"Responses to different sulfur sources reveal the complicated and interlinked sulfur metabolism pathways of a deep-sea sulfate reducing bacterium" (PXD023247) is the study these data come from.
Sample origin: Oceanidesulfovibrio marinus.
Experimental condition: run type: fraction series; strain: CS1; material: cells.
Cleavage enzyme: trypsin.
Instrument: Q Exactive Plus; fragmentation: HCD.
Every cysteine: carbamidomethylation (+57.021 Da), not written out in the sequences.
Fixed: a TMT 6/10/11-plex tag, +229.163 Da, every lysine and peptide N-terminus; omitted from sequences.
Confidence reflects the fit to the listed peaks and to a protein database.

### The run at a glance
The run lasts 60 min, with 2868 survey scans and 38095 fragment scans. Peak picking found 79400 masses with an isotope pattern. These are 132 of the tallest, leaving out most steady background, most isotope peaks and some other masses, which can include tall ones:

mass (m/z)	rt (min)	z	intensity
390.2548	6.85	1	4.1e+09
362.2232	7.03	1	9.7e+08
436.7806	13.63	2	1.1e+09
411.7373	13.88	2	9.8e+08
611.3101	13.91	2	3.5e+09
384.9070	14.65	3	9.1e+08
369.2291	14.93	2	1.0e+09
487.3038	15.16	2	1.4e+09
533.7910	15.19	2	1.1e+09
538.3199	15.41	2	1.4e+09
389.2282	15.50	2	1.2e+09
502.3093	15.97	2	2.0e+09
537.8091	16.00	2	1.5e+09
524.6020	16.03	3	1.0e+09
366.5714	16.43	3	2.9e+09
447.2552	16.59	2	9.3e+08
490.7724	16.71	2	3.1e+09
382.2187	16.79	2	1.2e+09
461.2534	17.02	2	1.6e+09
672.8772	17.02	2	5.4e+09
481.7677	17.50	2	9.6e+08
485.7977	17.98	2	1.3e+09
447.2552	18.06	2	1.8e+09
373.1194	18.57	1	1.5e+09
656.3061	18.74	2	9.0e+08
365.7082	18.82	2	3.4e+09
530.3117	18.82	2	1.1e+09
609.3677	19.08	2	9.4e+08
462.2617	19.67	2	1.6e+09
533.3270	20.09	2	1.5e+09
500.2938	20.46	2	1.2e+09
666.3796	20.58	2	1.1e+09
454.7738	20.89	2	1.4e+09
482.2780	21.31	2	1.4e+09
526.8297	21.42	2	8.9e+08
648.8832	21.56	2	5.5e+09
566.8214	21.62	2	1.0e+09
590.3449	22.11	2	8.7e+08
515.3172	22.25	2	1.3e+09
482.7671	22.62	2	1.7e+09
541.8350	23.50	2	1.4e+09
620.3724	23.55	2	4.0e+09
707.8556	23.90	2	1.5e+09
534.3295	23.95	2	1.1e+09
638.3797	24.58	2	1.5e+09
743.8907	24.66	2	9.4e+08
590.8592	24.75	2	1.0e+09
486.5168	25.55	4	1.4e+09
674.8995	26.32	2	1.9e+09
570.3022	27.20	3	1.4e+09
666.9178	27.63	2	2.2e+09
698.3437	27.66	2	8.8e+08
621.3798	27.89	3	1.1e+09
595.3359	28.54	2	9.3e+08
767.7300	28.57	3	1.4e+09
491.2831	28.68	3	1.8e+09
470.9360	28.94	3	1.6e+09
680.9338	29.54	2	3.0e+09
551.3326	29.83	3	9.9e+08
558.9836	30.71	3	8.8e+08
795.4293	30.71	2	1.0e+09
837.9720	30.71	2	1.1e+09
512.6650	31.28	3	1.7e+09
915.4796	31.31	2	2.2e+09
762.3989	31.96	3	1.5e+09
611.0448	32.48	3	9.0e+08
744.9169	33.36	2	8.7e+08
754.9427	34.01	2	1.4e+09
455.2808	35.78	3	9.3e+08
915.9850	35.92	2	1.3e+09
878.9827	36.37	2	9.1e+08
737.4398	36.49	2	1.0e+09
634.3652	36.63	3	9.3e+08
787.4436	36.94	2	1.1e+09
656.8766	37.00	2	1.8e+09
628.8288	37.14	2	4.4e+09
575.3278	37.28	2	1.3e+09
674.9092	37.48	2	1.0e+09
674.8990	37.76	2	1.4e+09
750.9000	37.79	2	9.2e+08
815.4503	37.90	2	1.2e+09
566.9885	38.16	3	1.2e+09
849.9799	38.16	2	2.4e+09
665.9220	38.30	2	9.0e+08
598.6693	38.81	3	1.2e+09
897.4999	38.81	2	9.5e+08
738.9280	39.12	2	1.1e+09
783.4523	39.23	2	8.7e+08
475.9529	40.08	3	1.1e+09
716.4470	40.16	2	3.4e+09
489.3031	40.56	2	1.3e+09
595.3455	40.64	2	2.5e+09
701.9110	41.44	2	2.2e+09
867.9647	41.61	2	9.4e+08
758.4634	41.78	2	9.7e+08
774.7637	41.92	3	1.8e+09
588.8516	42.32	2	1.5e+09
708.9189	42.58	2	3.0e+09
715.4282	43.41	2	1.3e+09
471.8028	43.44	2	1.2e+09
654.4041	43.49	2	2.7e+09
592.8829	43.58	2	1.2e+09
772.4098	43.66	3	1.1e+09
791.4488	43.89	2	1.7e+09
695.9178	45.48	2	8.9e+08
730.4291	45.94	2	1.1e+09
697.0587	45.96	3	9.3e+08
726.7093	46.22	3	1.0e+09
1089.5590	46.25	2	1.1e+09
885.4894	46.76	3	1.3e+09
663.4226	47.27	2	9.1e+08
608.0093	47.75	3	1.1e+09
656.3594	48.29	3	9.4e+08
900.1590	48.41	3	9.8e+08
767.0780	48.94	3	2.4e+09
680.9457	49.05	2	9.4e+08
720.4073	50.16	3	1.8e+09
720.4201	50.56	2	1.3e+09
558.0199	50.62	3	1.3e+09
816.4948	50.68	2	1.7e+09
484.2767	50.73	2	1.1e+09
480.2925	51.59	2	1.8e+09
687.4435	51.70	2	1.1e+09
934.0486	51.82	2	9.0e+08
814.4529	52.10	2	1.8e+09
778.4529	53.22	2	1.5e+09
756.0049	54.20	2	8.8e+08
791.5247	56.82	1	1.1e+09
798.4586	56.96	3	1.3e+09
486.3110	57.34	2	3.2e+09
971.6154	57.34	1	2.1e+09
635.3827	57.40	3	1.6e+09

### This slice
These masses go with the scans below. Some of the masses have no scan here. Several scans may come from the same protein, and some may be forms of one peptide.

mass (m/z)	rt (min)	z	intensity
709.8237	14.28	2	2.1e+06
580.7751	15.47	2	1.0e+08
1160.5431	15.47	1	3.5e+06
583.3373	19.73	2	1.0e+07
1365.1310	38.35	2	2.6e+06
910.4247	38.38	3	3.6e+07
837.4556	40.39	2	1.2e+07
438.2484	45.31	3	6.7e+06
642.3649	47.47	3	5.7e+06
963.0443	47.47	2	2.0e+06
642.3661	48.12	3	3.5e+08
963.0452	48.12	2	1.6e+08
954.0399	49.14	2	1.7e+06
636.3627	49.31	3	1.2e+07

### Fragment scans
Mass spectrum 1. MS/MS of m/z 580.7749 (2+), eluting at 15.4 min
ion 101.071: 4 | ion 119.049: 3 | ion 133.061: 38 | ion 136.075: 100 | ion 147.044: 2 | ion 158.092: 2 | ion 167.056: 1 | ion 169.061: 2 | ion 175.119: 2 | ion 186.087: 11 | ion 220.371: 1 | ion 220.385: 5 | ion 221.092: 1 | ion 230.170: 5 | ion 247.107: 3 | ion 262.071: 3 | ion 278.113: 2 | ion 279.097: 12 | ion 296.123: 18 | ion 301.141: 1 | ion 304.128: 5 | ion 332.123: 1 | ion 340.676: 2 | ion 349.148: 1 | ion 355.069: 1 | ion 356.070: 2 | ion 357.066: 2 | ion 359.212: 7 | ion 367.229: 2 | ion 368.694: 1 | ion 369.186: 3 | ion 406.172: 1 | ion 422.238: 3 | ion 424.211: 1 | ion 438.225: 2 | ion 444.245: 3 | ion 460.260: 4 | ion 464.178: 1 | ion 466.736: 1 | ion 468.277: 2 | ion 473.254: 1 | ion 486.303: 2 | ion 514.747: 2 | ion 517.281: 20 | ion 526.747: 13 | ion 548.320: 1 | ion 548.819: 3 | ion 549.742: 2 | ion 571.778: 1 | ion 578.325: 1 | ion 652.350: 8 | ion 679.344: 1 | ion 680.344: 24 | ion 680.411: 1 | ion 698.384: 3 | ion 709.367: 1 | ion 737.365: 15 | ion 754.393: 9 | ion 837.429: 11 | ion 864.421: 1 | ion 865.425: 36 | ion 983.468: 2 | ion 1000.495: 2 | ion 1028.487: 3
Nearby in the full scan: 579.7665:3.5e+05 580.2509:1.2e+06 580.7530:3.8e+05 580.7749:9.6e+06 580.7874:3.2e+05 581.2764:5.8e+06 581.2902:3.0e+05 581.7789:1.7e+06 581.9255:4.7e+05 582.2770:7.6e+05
Peak labels: 133.06: y1, 296.12: y2, 359.21: b1, 460.26: b2, 517.28: b3, 680.34: b4, 737.37: b5, 865.43: b6, 1028.49: b7, 278.11: y2-H2O, 279.10: y2-NH3, 406.17: y3-H2O, 464.18: y4-NH3, 652.35: a4, 709.37: a5, 837.43: a6, 1000.50: a7, 158.09: int. GQ-CO, 186.09: int. GQ, 221.09: int. GY, 349.15: int. YGQ, 101.07: imm. Q, 136.08: imm. Y, 230.17: cleaved tag
Candidate: ETGYGQYN (confidence 99%)
From: ABC transporter substrate-binding protein (DQK91_19555, A0A6P1ZEQ2)

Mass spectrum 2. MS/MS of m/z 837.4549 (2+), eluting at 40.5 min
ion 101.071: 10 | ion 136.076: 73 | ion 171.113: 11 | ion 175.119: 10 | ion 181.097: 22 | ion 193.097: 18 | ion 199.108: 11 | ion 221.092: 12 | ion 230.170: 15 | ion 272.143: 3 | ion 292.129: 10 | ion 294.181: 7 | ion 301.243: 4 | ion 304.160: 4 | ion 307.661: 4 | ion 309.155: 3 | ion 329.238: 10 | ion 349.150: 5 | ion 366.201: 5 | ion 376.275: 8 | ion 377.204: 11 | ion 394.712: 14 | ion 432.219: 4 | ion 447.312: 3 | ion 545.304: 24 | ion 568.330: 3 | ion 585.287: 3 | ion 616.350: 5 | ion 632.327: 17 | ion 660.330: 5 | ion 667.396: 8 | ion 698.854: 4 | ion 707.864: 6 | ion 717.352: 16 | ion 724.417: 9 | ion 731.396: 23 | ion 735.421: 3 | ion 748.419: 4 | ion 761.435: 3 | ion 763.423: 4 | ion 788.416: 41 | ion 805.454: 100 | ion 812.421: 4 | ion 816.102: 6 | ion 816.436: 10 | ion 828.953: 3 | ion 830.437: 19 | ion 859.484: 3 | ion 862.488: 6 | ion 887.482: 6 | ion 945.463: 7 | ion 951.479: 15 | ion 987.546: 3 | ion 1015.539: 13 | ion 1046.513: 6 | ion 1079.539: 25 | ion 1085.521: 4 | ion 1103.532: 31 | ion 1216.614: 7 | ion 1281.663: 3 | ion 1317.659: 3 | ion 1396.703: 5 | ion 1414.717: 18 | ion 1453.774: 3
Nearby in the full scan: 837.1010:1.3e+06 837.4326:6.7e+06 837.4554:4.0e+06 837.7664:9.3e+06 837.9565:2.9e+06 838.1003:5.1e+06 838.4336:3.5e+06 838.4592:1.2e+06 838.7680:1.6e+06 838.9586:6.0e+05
Peak labels: 376.28: y1, 447.31: y2, 812.42: y5, 329.24: b1, 616.35: b4, 763.42: b5, 862.49: b6, 748.42: y5-CH4SO, 1281.66: y10-CH4SO, 301.24: a1, 735.42: a5, 805.45: p-CH4SO²⁺, 230.17: cleaved tag
Candidate: VSEAFVSMM(+15.99)AK (confidence 50%); VSEAFVSM(+15.99)MAK (confidence 40%)
From: ABC transporter substrate-binding protein (DQK91_19555, A0A6P1ZEQ2)

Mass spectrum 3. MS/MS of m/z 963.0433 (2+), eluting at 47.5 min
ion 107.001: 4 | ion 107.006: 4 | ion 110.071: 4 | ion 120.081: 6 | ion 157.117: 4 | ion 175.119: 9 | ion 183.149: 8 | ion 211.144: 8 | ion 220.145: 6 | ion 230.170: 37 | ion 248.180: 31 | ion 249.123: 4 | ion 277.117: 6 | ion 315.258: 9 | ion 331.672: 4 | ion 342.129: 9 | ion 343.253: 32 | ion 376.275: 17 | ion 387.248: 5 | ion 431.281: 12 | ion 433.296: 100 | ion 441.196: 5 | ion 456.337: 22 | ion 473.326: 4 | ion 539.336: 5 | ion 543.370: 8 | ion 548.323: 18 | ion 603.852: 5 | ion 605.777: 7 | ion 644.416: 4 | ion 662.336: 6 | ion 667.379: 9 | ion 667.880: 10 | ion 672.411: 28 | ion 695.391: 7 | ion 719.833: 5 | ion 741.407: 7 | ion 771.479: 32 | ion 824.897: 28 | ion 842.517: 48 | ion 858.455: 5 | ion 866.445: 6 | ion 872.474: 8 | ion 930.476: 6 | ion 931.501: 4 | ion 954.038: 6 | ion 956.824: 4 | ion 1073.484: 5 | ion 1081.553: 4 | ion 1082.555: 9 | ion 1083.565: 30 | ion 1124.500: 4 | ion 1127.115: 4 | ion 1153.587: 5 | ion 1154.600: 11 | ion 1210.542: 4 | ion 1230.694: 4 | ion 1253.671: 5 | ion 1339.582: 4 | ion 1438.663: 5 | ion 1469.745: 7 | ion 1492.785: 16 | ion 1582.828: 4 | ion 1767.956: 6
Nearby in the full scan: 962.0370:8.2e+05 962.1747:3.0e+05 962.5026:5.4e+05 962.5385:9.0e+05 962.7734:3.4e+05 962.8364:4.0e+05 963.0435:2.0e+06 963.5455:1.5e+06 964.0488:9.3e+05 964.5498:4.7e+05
Peak labels: 376.28: y1, 433.30: y2, 548.32: y3, 695.39: y4, 858.46: y5, 1083.57: y7, 1154.60: y8, 1253.67: y9, 1469.75: y11, 1582.83: y12, 343.25: b1, 456.34: b2, 543.37: b3, 672.41: b4, 771.48: b5, 842.52: b6, 1230.69: b9, 1492.79: b11, 315.26: a1, 644.42: a4, 954.04: p-H2O²⁺, 120.08: imm. F, 230.17: cleaved tag
Candidate: LISEVAPQYFDGK (confidence 99%)
From: Tripartite tricarboxylate transporter substrate binding protein (DQK91_02585, A0A6P1ZQS4)

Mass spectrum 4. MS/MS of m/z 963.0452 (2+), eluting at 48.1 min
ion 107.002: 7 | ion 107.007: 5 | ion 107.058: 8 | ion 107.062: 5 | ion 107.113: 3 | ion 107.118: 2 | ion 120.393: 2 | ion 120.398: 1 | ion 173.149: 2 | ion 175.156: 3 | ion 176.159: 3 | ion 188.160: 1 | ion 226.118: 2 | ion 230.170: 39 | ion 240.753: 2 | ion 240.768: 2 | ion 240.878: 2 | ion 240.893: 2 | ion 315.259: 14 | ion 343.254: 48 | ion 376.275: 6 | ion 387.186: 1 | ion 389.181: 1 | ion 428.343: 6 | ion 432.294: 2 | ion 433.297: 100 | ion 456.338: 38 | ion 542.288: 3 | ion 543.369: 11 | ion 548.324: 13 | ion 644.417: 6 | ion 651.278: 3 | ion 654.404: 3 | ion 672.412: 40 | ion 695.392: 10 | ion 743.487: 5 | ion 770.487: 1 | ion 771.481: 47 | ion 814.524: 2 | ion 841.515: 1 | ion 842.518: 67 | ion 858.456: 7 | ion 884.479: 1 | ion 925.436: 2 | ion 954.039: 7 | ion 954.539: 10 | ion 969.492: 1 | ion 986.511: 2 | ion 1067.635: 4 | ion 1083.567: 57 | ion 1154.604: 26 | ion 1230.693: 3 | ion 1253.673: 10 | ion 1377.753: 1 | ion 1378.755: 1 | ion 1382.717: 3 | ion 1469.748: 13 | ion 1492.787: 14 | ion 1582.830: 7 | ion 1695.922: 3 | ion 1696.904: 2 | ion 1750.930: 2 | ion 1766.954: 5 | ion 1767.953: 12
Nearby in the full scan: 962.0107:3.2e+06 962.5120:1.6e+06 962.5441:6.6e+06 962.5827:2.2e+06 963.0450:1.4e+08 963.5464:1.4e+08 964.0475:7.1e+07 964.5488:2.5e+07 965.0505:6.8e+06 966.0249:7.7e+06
Same precursor as scan 3. Shared peaks include that scan's y3, y4, y5, y7, y8, y9, y11 and y12.
Peak labels: 376.28: y1, 433.30: y2, 548.32: y3, 695.39: y4, 858.46: y5, 986.51: y6, 1083.57: y7, 542.29: y7²⁺, 1154.60: y8, 1253.67: y9, 1382.72: y10, 1469.75: y11, 1582.83: y12, 343.25: b1, 456.34: b2, 543.37: b3, 672.41: b4, 771.48: b5, 842.52: b6, 1067.64: b8, 1230.69: b9, 1377.75: b10, 1492.79: b11, 969.49: y6-NH3, 654.40: b4-H2O, 315.26: a1, 428.34: a2, 644.42: a4, 743.49: a5, 814.52: a6, 954.04: p-H2O²⁺, 226.12: int. PQ, 387.19: int. SEVA, 389.18: int. PQY, 651.28: int. PQYFD, 230.17: cleaved tag, 954.54: p-H2O²⁺ iso1, 1378.76: b10 iso1
Candidate: LISEVAPQYFDGK (confidence 99%)
From: Tripartite tricarboxylate transporter substrate binding protein (DQK91_02585, A0A6P1ZQS4)

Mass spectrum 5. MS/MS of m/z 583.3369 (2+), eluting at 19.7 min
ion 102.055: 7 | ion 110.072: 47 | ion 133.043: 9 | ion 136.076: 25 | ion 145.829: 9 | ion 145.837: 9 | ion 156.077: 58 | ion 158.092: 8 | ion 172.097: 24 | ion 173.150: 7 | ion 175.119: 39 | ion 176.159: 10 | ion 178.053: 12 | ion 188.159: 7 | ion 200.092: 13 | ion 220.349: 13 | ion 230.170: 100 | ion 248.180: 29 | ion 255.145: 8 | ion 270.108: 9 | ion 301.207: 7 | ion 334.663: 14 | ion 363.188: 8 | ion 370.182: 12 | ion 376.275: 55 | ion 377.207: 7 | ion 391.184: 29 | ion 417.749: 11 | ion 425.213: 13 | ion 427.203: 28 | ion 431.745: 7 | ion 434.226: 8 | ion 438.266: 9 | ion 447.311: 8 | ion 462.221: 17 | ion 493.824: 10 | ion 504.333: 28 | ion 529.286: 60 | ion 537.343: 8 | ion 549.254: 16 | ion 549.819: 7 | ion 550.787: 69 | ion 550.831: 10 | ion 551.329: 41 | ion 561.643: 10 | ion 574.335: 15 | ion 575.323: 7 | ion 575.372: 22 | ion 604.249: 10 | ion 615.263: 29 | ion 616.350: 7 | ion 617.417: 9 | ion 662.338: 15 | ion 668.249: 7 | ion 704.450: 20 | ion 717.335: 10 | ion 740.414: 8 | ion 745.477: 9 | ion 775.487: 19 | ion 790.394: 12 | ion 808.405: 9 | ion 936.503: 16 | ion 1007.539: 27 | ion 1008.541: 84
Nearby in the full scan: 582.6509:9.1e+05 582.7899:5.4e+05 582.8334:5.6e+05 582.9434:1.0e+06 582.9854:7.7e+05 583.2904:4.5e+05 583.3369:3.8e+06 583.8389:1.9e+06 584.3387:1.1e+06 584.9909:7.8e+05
Peak labels: 376.28: y1, 504.33: y3, 617.42: y4, 377.21: b1, 549.25: b3, 662.34: b4, 790.39: b6, 574.34: p-H2O²⁺, 230.17: cleaved tag
Candidate: M(+15.99)DGLAGK (confidence 30%)
From: Uncharacterized protein (DQK91_10460, A0A6P1ZIP6), if the peptide is right

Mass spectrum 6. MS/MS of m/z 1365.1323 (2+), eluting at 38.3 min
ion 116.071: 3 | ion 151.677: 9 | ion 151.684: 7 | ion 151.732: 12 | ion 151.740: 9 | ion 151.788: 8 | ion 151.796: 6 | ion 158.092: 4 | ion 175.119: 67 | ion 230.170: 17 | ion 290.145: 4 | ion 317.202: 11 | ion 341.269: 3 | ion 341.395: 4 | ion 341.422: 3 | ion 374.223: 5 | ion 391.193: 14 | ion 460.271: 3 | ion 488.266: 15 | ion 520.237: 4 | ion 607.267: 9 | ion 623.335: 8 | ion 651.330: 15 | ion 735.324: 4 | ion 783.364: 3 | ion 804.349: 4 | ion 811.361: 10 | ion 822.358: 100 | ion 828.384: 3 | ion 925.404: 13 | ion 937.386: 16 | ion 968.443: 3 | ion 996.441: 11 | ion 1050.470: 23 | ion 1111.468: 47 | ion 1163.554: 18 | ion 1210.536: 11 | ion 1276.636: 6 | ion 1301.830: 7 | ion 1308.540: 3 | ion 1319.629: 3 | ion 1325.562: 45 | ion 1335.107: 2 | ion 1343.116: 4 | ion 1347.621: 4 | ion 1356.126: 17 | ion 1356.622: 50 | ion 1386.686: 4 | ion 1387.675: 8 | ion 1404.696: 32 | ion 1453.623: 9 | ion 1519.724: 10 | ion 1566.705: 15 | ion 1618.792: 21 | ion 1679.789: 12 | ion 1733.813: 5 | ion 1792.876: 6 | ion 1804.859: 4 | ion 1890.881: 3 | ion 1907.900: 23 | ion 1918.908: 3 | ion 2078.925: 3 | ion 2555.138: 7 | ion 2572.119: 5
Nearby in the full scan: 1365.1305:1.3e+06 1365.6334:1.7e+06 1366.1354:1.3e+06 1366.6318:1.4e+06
Peak labels: 175.12: y1, 290.15: y2, 391.19: y3, 520.24: y4, 607.27: y5, 735.32: y6, 822.36: y7, 937.39: y8, 1050.47: y9, 1163.55: y10, 1276.64: y11, 1404.70: y12, 1519.72: y13, 1618.79: y14, 1733.81: y15, 1804.86: y16, 1918.91: y17, 2078.93: y18, 317.20: b1, 374.22: b2, 488.27: b3, 651.33: b4, 811.36: b5, 925.40: b6, 996.44: b7, 1111.47: b8, 1210.54: b9, 1325.56: b10, 1453.62: b11, 1566.71: b12, 1679.79: b13, 1792.88: b14, 1907.90: b15, 2555.14: b21, 158.09: y1-NH3, 804.35: y7-H2O, 1386.69: y12-H2O, 1387.68: y12-NH3, 1308.54: b10-NH3, 1890.88: b15-NH3, 460.27: a3, 623.34: a4, 783.36: a5, 968.44: a7, 1356.13: p-H2O²⁺, 1356.62: p-NH3²⁺, 230.17: cleaved tag
Candidate: SGNYCNADVDQIILDSQSETDR (confidence 99%)
From: ABC transporter substrate-binding protein (DQK91_19555, A0A6P1ZEQ2)

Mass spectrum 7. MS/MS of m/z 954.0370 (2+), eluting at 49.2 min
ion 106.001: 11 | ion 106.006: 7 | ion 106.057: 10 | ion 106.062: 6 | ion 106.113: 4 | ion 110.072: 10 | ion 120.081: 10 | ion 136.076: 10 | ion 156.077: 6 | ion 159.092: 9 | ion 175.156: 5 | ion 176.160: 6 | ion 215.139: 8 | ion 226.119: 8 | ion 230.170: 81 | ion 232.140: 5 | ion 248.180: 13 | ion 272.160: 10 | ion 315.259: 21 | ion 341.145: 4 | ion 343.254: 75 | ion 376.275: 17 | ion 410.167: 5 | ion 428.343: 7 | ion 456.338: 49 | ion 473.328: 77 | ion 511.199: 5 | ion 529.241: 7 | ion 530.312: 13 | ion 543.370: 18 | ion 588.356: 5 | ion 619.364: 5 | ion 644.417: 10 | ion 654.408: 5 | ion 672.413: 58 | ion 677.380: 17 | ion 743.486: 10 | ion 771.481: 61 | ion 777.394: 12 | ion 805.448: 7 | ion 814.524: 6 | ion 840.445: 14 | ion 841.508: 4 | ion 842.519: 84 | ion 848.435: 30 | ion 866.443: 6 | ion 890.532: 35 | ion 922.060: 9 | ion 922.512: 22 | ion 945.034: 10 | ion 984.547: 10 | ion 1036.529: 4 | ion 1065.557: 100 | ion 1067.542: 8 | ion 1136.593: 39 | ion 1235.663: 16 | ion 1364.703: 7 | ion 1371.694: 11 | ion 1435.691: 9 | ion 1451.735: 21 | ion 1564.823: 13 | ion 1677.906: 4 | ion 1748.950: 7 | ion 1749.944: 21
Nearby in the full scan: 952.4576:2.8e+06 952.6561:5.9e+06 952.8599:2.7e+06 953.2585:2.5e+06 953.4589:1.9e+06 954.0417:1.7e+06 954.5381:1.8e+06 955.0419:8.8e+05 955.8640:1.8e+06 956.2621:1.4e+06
Compared with scan 3, the neutral mass is about 18.01 Da lighter. Shared peaks include scan 3's b1, b2, b3, b4, b5, b6 and y1. Moved by the same mass: scan 3's y3 to 530.31, y4 to 677.38, y5 to 840.45, y7 to 1065.56, y8 to 1136.59.
Peak labels: 376.28: y1, 530.31: y3, 677.38: y4, 840.45: y5, 1065.56: y7, 1136.59: y8, 1235.66: y9, 1364.70: y10, 1451.74: y11, 1564.82: y12, 343.25: b1, 456.34: b2, 543.37: b3, 672.41: b4, 771.48: b5, 842.52: b6, 654.41: b4-H2O, 315.26: a1, 428.34: a2, 644.42: a4, 743.49: a5, 814.52: a6, 945.03: p-H2O²⁺, 226.12: int. PQ, 120.08: imm. F, 136.08: imm. Y, 230.17: cleaved tag
Candidate: LISEVAPQYFD(-18.01)GK (confidence 90%)
From: Tripartite tricarboxylate transporter substrate binding protein (DQK91_02585, A0A6P1ZQS4)

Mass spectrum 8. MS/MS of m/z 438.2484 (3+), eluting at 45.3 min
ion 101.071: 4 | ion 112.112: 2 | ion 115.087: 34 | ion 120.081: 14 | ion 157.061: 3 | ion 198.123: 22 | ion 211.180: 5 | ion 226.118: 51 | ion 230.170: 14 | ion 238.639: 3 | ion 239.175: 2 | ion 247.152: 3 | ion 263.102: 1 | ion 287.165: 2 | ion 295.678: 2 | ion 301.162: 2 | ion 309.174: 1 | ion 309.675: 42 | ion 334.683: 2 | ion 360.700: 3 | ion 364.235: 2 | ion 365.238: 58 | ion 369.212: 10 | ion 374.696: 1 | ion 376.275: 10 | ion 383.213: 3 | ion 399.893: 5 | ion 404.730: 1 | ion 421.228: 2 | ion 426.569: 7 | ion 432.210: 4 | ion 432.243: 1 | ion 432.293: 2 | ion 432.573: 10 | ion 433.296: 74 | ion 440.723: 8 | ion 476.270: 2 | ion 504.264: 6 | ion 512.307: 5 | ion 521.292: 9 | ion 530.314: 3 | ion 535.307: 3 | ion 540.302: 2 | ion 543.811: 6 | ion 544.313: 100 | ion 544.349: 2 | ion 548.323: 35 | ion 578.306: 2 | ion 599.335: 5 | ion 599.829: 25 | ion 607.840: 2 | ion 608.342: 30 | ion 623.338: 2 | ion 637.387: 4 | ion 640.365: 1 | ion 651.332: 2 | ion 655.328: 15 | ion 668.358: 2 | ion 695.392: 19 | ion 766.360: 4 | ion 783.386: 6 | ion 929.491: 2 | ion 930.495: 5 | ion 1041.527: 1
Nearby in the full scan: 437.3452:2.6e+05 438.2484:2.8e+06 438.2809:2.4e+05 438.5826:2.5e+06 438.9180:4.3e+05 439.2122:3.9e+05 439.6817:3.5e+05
Relative to scan 3, the neutral mass is about 612.35 Da lighter. Recurring here: that scan's y1, y2, y3 and y4.
Peak labels: 376.28: y1, 433.30: y2, 548.32: y3, 695.39: y4, 530.31: y3-H2O, 432.24: p-H2O³⁺, 432.57: p-NH3³⁺, 101.07: imm. Q, 120.08: imm. F, 230.17: cleaved tag
Candidate: PQYFDGK (confidence 98%)
From: Tripartite tricarboxylate transporter substrate binding protein (DQK91_02585, A0A6P1ZQS4)

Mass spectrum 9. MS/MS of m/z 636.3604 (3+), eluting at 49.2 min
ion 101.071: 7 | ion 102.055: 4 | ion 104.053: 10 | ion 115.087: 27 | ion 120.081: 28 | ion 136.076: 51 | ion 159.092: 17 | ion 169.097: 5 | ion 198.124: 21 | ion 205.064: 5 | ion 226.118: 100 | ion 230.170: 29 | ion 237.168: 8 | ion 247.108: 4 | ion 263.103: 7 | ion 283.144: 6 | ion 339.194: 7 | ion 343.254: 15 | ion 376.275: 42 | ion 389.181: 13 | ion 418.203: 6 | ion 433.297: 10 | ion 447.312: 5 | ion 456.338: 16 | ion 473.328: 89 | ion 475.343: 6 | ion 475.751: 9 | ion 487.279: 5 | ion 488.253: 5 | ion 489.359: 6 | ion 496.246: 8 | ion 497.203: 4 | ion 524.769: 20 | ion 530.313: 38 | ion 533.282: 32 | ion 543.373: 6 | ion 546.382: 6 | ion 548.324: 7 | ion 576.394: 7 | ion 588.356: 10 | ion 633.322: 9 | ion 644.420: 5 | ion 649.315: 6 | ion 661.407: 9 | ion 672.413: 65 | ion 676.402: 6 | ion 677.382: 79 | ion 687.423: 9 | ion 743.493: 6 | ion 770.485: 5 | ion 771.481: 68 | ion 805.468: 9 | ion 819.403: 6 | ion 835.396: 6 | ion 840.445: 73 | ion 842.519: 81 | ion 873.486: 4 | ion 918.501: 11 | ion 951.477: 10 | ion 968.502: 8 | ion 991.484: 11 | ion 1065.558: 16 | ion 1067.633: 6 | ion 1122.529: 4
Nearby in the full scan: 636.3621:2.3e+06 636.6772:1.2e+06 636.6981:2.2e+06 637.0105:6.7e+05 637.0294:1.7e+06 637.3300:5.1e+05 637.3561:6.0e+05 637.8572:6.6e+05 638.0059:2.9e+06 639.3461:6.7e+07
Same neutral mass as scan 7, in a different charge state and at about the same time. Shared peaks include that scan's b4, b5, b6, y1, y3, y4, y5 and y7.
Peak labels: 376.28: y1, 433.30: y2, 530.31: y3, 677.38: y4, 339.19: y4²⁺, 840.45: y5, 968.50: y6, 1065.56: y7, 533.28: y7²⁺, 343.25: b1, 456.34: b2, 543.37: b3, 672.41: b4, 771.48: b5, 842.52: b6, 1067.63: b8, 951.48: y6-NH3, 475.75: y6-H2O²⁺, 524.77: y7-NH3²⁺, 644.42: a4, 169.10: int. AP, 198.12: int. PQ-CO, 226.12: int. PQ, 389.18: int. PQY, 101.07: imm. Q, 102.06: imm. E, 120.08: imm. F, 136.08: imm. Y, 230.17: cleaved tag
Candidate: LISEVAPQYFD(-18.01)GK (confidence 90%)
From: Tripartite tricarboxylate transporter substrate binding protein (DQK91_02585, A0A6P1ZQS4)

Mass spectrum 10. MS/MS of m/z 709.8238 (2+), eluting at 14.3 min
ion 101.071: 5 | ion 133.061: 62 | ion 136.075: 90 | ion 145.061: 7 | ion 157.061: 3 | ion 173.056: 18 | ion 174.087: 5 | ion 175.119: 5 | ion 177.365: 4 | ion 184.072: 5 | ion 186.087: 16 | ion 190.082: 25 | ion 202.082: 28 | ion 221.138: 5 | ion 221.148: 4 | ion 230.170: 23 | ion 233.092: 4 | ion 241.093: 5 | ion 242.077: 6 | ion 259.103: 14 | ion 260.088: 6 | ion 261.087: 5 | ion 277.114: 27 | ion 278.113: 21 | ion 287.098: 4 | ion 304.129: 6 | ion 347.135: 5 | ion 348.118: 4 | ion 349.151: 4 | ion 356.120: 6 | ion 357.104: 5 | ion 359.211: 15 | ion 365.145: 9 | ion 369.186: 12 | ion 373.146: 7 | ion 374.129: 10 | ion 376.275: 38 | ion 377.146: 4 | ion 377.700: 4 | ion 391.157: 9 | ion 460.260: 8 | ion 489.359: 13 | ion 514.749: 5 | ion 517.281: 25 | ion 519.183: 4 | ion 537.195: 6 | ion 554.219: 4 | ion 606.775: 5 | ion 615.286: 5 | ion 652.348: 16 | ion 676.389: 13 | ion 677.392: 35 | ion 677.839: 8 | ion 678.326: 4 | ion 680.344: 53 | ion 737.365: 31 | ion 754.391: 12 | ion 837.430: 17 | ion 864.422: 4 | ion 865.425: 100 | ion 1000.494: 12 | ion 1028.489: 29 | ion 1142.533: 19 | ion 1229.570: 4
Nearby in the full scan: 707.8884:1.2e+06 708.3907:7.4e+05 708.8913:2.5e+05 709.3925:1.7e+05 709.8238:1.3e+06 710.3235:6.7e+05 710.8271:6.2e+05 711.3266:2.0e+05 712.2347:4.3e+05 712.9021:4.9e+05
Compared with scan 1, this peptide measures about 258.10 Da heavier. Recurring here: scan 1's b1, b2, b3, b4, b5, b6, b7 and y1. Shifted by that mass: that scan's y2 to 554.22 (y5 here).
Peak labels: 133.06: y1, 190.08: y2, 277.11: y3, 391.16: y4, 554.22: y5, 359.21: b1, 460.26: b2, 517.28: b3, 680.34: b4, 737.37: b5, 865.43: b6, 1028.49: b7, 1142.53: b8, 1229.57: b9, 173.06: y2-NH3, 259.10: y3-H2O, 260.09: y3-NH3, 373.15: y4-H2O, 374.13: y4-NH3, 537.20: y5-NH3, 652.35: a4, 837.43: a6, 1000.49: a7, 145.06: int. SG, 174.09: int. NS-CO, 184.07: int. NS-H2O, 186.09: int. GQ, 202.08: int. NS, 278.11: int. YN, 347.14: int. YNS-H2O, 349.15: int. YGQ, 365.15: int. YNS, 101.07: imm. Q, 136.08: imm. Y, 230.17: cleaved tag
Candidate: ETGYGQYNSGN (confidence 99%)
From: ABC transporter substrate-binding protein (DQK91_19555, A0A6P1ZEQ2)

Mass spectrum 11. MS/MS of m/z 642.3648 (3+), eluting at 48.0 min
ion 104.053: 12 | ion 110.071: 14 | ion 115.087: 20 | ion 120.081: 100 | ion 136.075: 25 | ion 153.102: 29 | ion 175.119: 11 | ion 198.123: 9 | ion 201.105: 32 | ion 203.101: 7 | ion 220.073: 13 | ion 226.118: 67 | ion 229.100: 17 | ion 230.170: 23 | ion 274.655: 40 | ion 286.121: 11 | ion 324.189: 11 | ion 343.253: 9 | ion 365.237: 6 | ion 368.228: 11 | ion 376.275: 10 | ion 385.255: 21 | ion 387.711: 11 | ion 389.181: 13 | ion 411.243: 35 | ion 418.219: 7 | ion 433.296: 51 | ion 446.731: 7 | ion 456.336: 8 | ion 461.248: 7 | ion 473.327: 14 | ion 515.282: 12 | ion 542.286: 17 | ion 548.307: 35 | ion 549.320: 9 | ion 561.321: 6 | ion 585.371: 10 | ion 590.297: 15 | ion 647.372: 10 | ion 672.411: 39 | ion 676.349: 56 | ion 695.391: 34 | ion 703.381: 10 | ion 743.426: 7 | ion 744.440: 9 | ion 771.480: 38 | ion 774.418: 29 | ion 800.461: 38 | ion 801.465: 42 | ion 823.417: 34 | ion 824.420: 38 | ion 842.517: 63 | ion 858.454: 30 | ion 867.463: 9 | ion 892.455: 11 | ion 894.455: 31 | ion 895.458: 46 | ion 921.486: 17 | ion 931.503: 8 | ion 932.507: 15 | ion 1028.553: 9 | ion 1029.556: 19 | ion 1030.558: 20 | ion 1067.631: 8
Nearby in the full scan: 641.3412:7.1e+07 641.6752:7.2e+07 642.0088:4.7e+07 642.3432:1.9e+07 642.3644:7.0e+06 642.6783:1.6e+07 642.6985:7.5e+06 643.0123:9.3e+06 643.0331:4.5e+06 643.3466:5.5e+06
Same neutral mass as scan 3, at another charge and at about the same time. The peaks in common include scan 3's b2, b4, b5, b6, y1, y2, y4 and y5.
Peak labels: 376.28: y1, 433.30: y2, 695.39: y4, 858.45: y5, 542.29: y7²⁺, 343.25: b1, 456.34: b2, 672.41: b4, 771.48: b5, 842.52: b6, 1067.63: b8, 389.18: int. PQY, 120.08: imm. F, 136.08: imm. Y, 230.17: cleaved tag
Candidate: LISEVAPQYFDGK (confidence 99%)
From: Tripartite tricarboxylate transporter substrate binding protein (DQK91_02585, A0A6P1ZQS4)

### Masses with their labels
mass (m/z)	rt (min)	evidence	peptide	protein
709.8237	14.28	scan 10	ETGYGQYNSGN	ABC transporter substrate-binding protein (A0A6P1ZEQ2)
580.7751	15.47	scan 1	ETGYGQYN	ABC transporter substrate-binding protein (A0A6P1ZEQ2)
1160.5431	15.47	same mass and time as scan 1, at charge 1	ETGYGQYN	ABC transporter substrate-binding protein (A0A6P1ZEQ2)
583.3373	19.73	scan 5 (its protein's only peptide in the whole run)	M(+15.99)DGLAGK (only a guess)	Uncharacterized protein (A0A6P1ZIP6), if the peptide is right (rests on one peptide)
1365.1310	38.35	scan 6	SGNYCNADVDQIILDSQSETDR	ABC transporter substrate-binding protein (A0A6P1ZEQ2)
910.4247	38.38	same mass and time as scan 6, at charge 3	SGNYCNADVDQIILDSQSETDR	ABC transporter substrate-binding protein (A0A6P1ZEQ2)
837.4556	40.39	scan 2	VSEAFVSMM(+15.99)AK (site uncertain)	ABC transporter substrate-binding protein (A0A6P1ZEQ2)
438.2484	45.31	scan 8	PQYFDGK	Tripartite tricarboxylate transporter substrate binding protein (A0A6P1ZQS4)
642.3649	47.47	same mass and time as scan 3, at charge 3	LISEVAPQYFDGK	Tripartite tricarboxylate transporter substrate binding protein (A0A6P1ZQS4)
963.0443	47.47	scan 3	LISEVAPQYFDGK	Tripartite tricarboxylate transporter substrate binding protein (A0A6P1ZQS4)
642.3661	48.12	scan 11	LISEVAPQYFDGK	Tripartite tricarboxylate transporter substrate binding protein (A0A6P1ZQS4)
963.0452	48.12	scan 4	LISEVAPQYFDGK	Tripartite tricarboxylate transporter substrate binding protein (A0A6P1ZQS4)
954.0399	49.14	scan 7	LISEVAPQYFD(-18.01)GK	Tripartite tricarboxylate transporter substrate binding protein (A0A6P1ZQS4)
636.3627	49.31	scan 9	LISEVAPQYFD(-18.01)GK	Tripartite tricarboxylate transporter substrate binding protein (A0A6P1ZQS4)

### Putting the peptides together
- Scans 1, 2, 6 and 10: 4 peptides of ABC transporter substrate-binding protein (DQK91_19555, A0A6P1ZEQ2). These scans cover residues 369-379 and 431-460 of its 516 residues.
- Scans 3, 4, 7, 8, 9 and 11: 2 peptides of Tripartite tricarboxylate transporter substrate binding protein (DQK91_02585, A0A6P1ZQS4). These scans cover residues 50-62 of its 316 residues.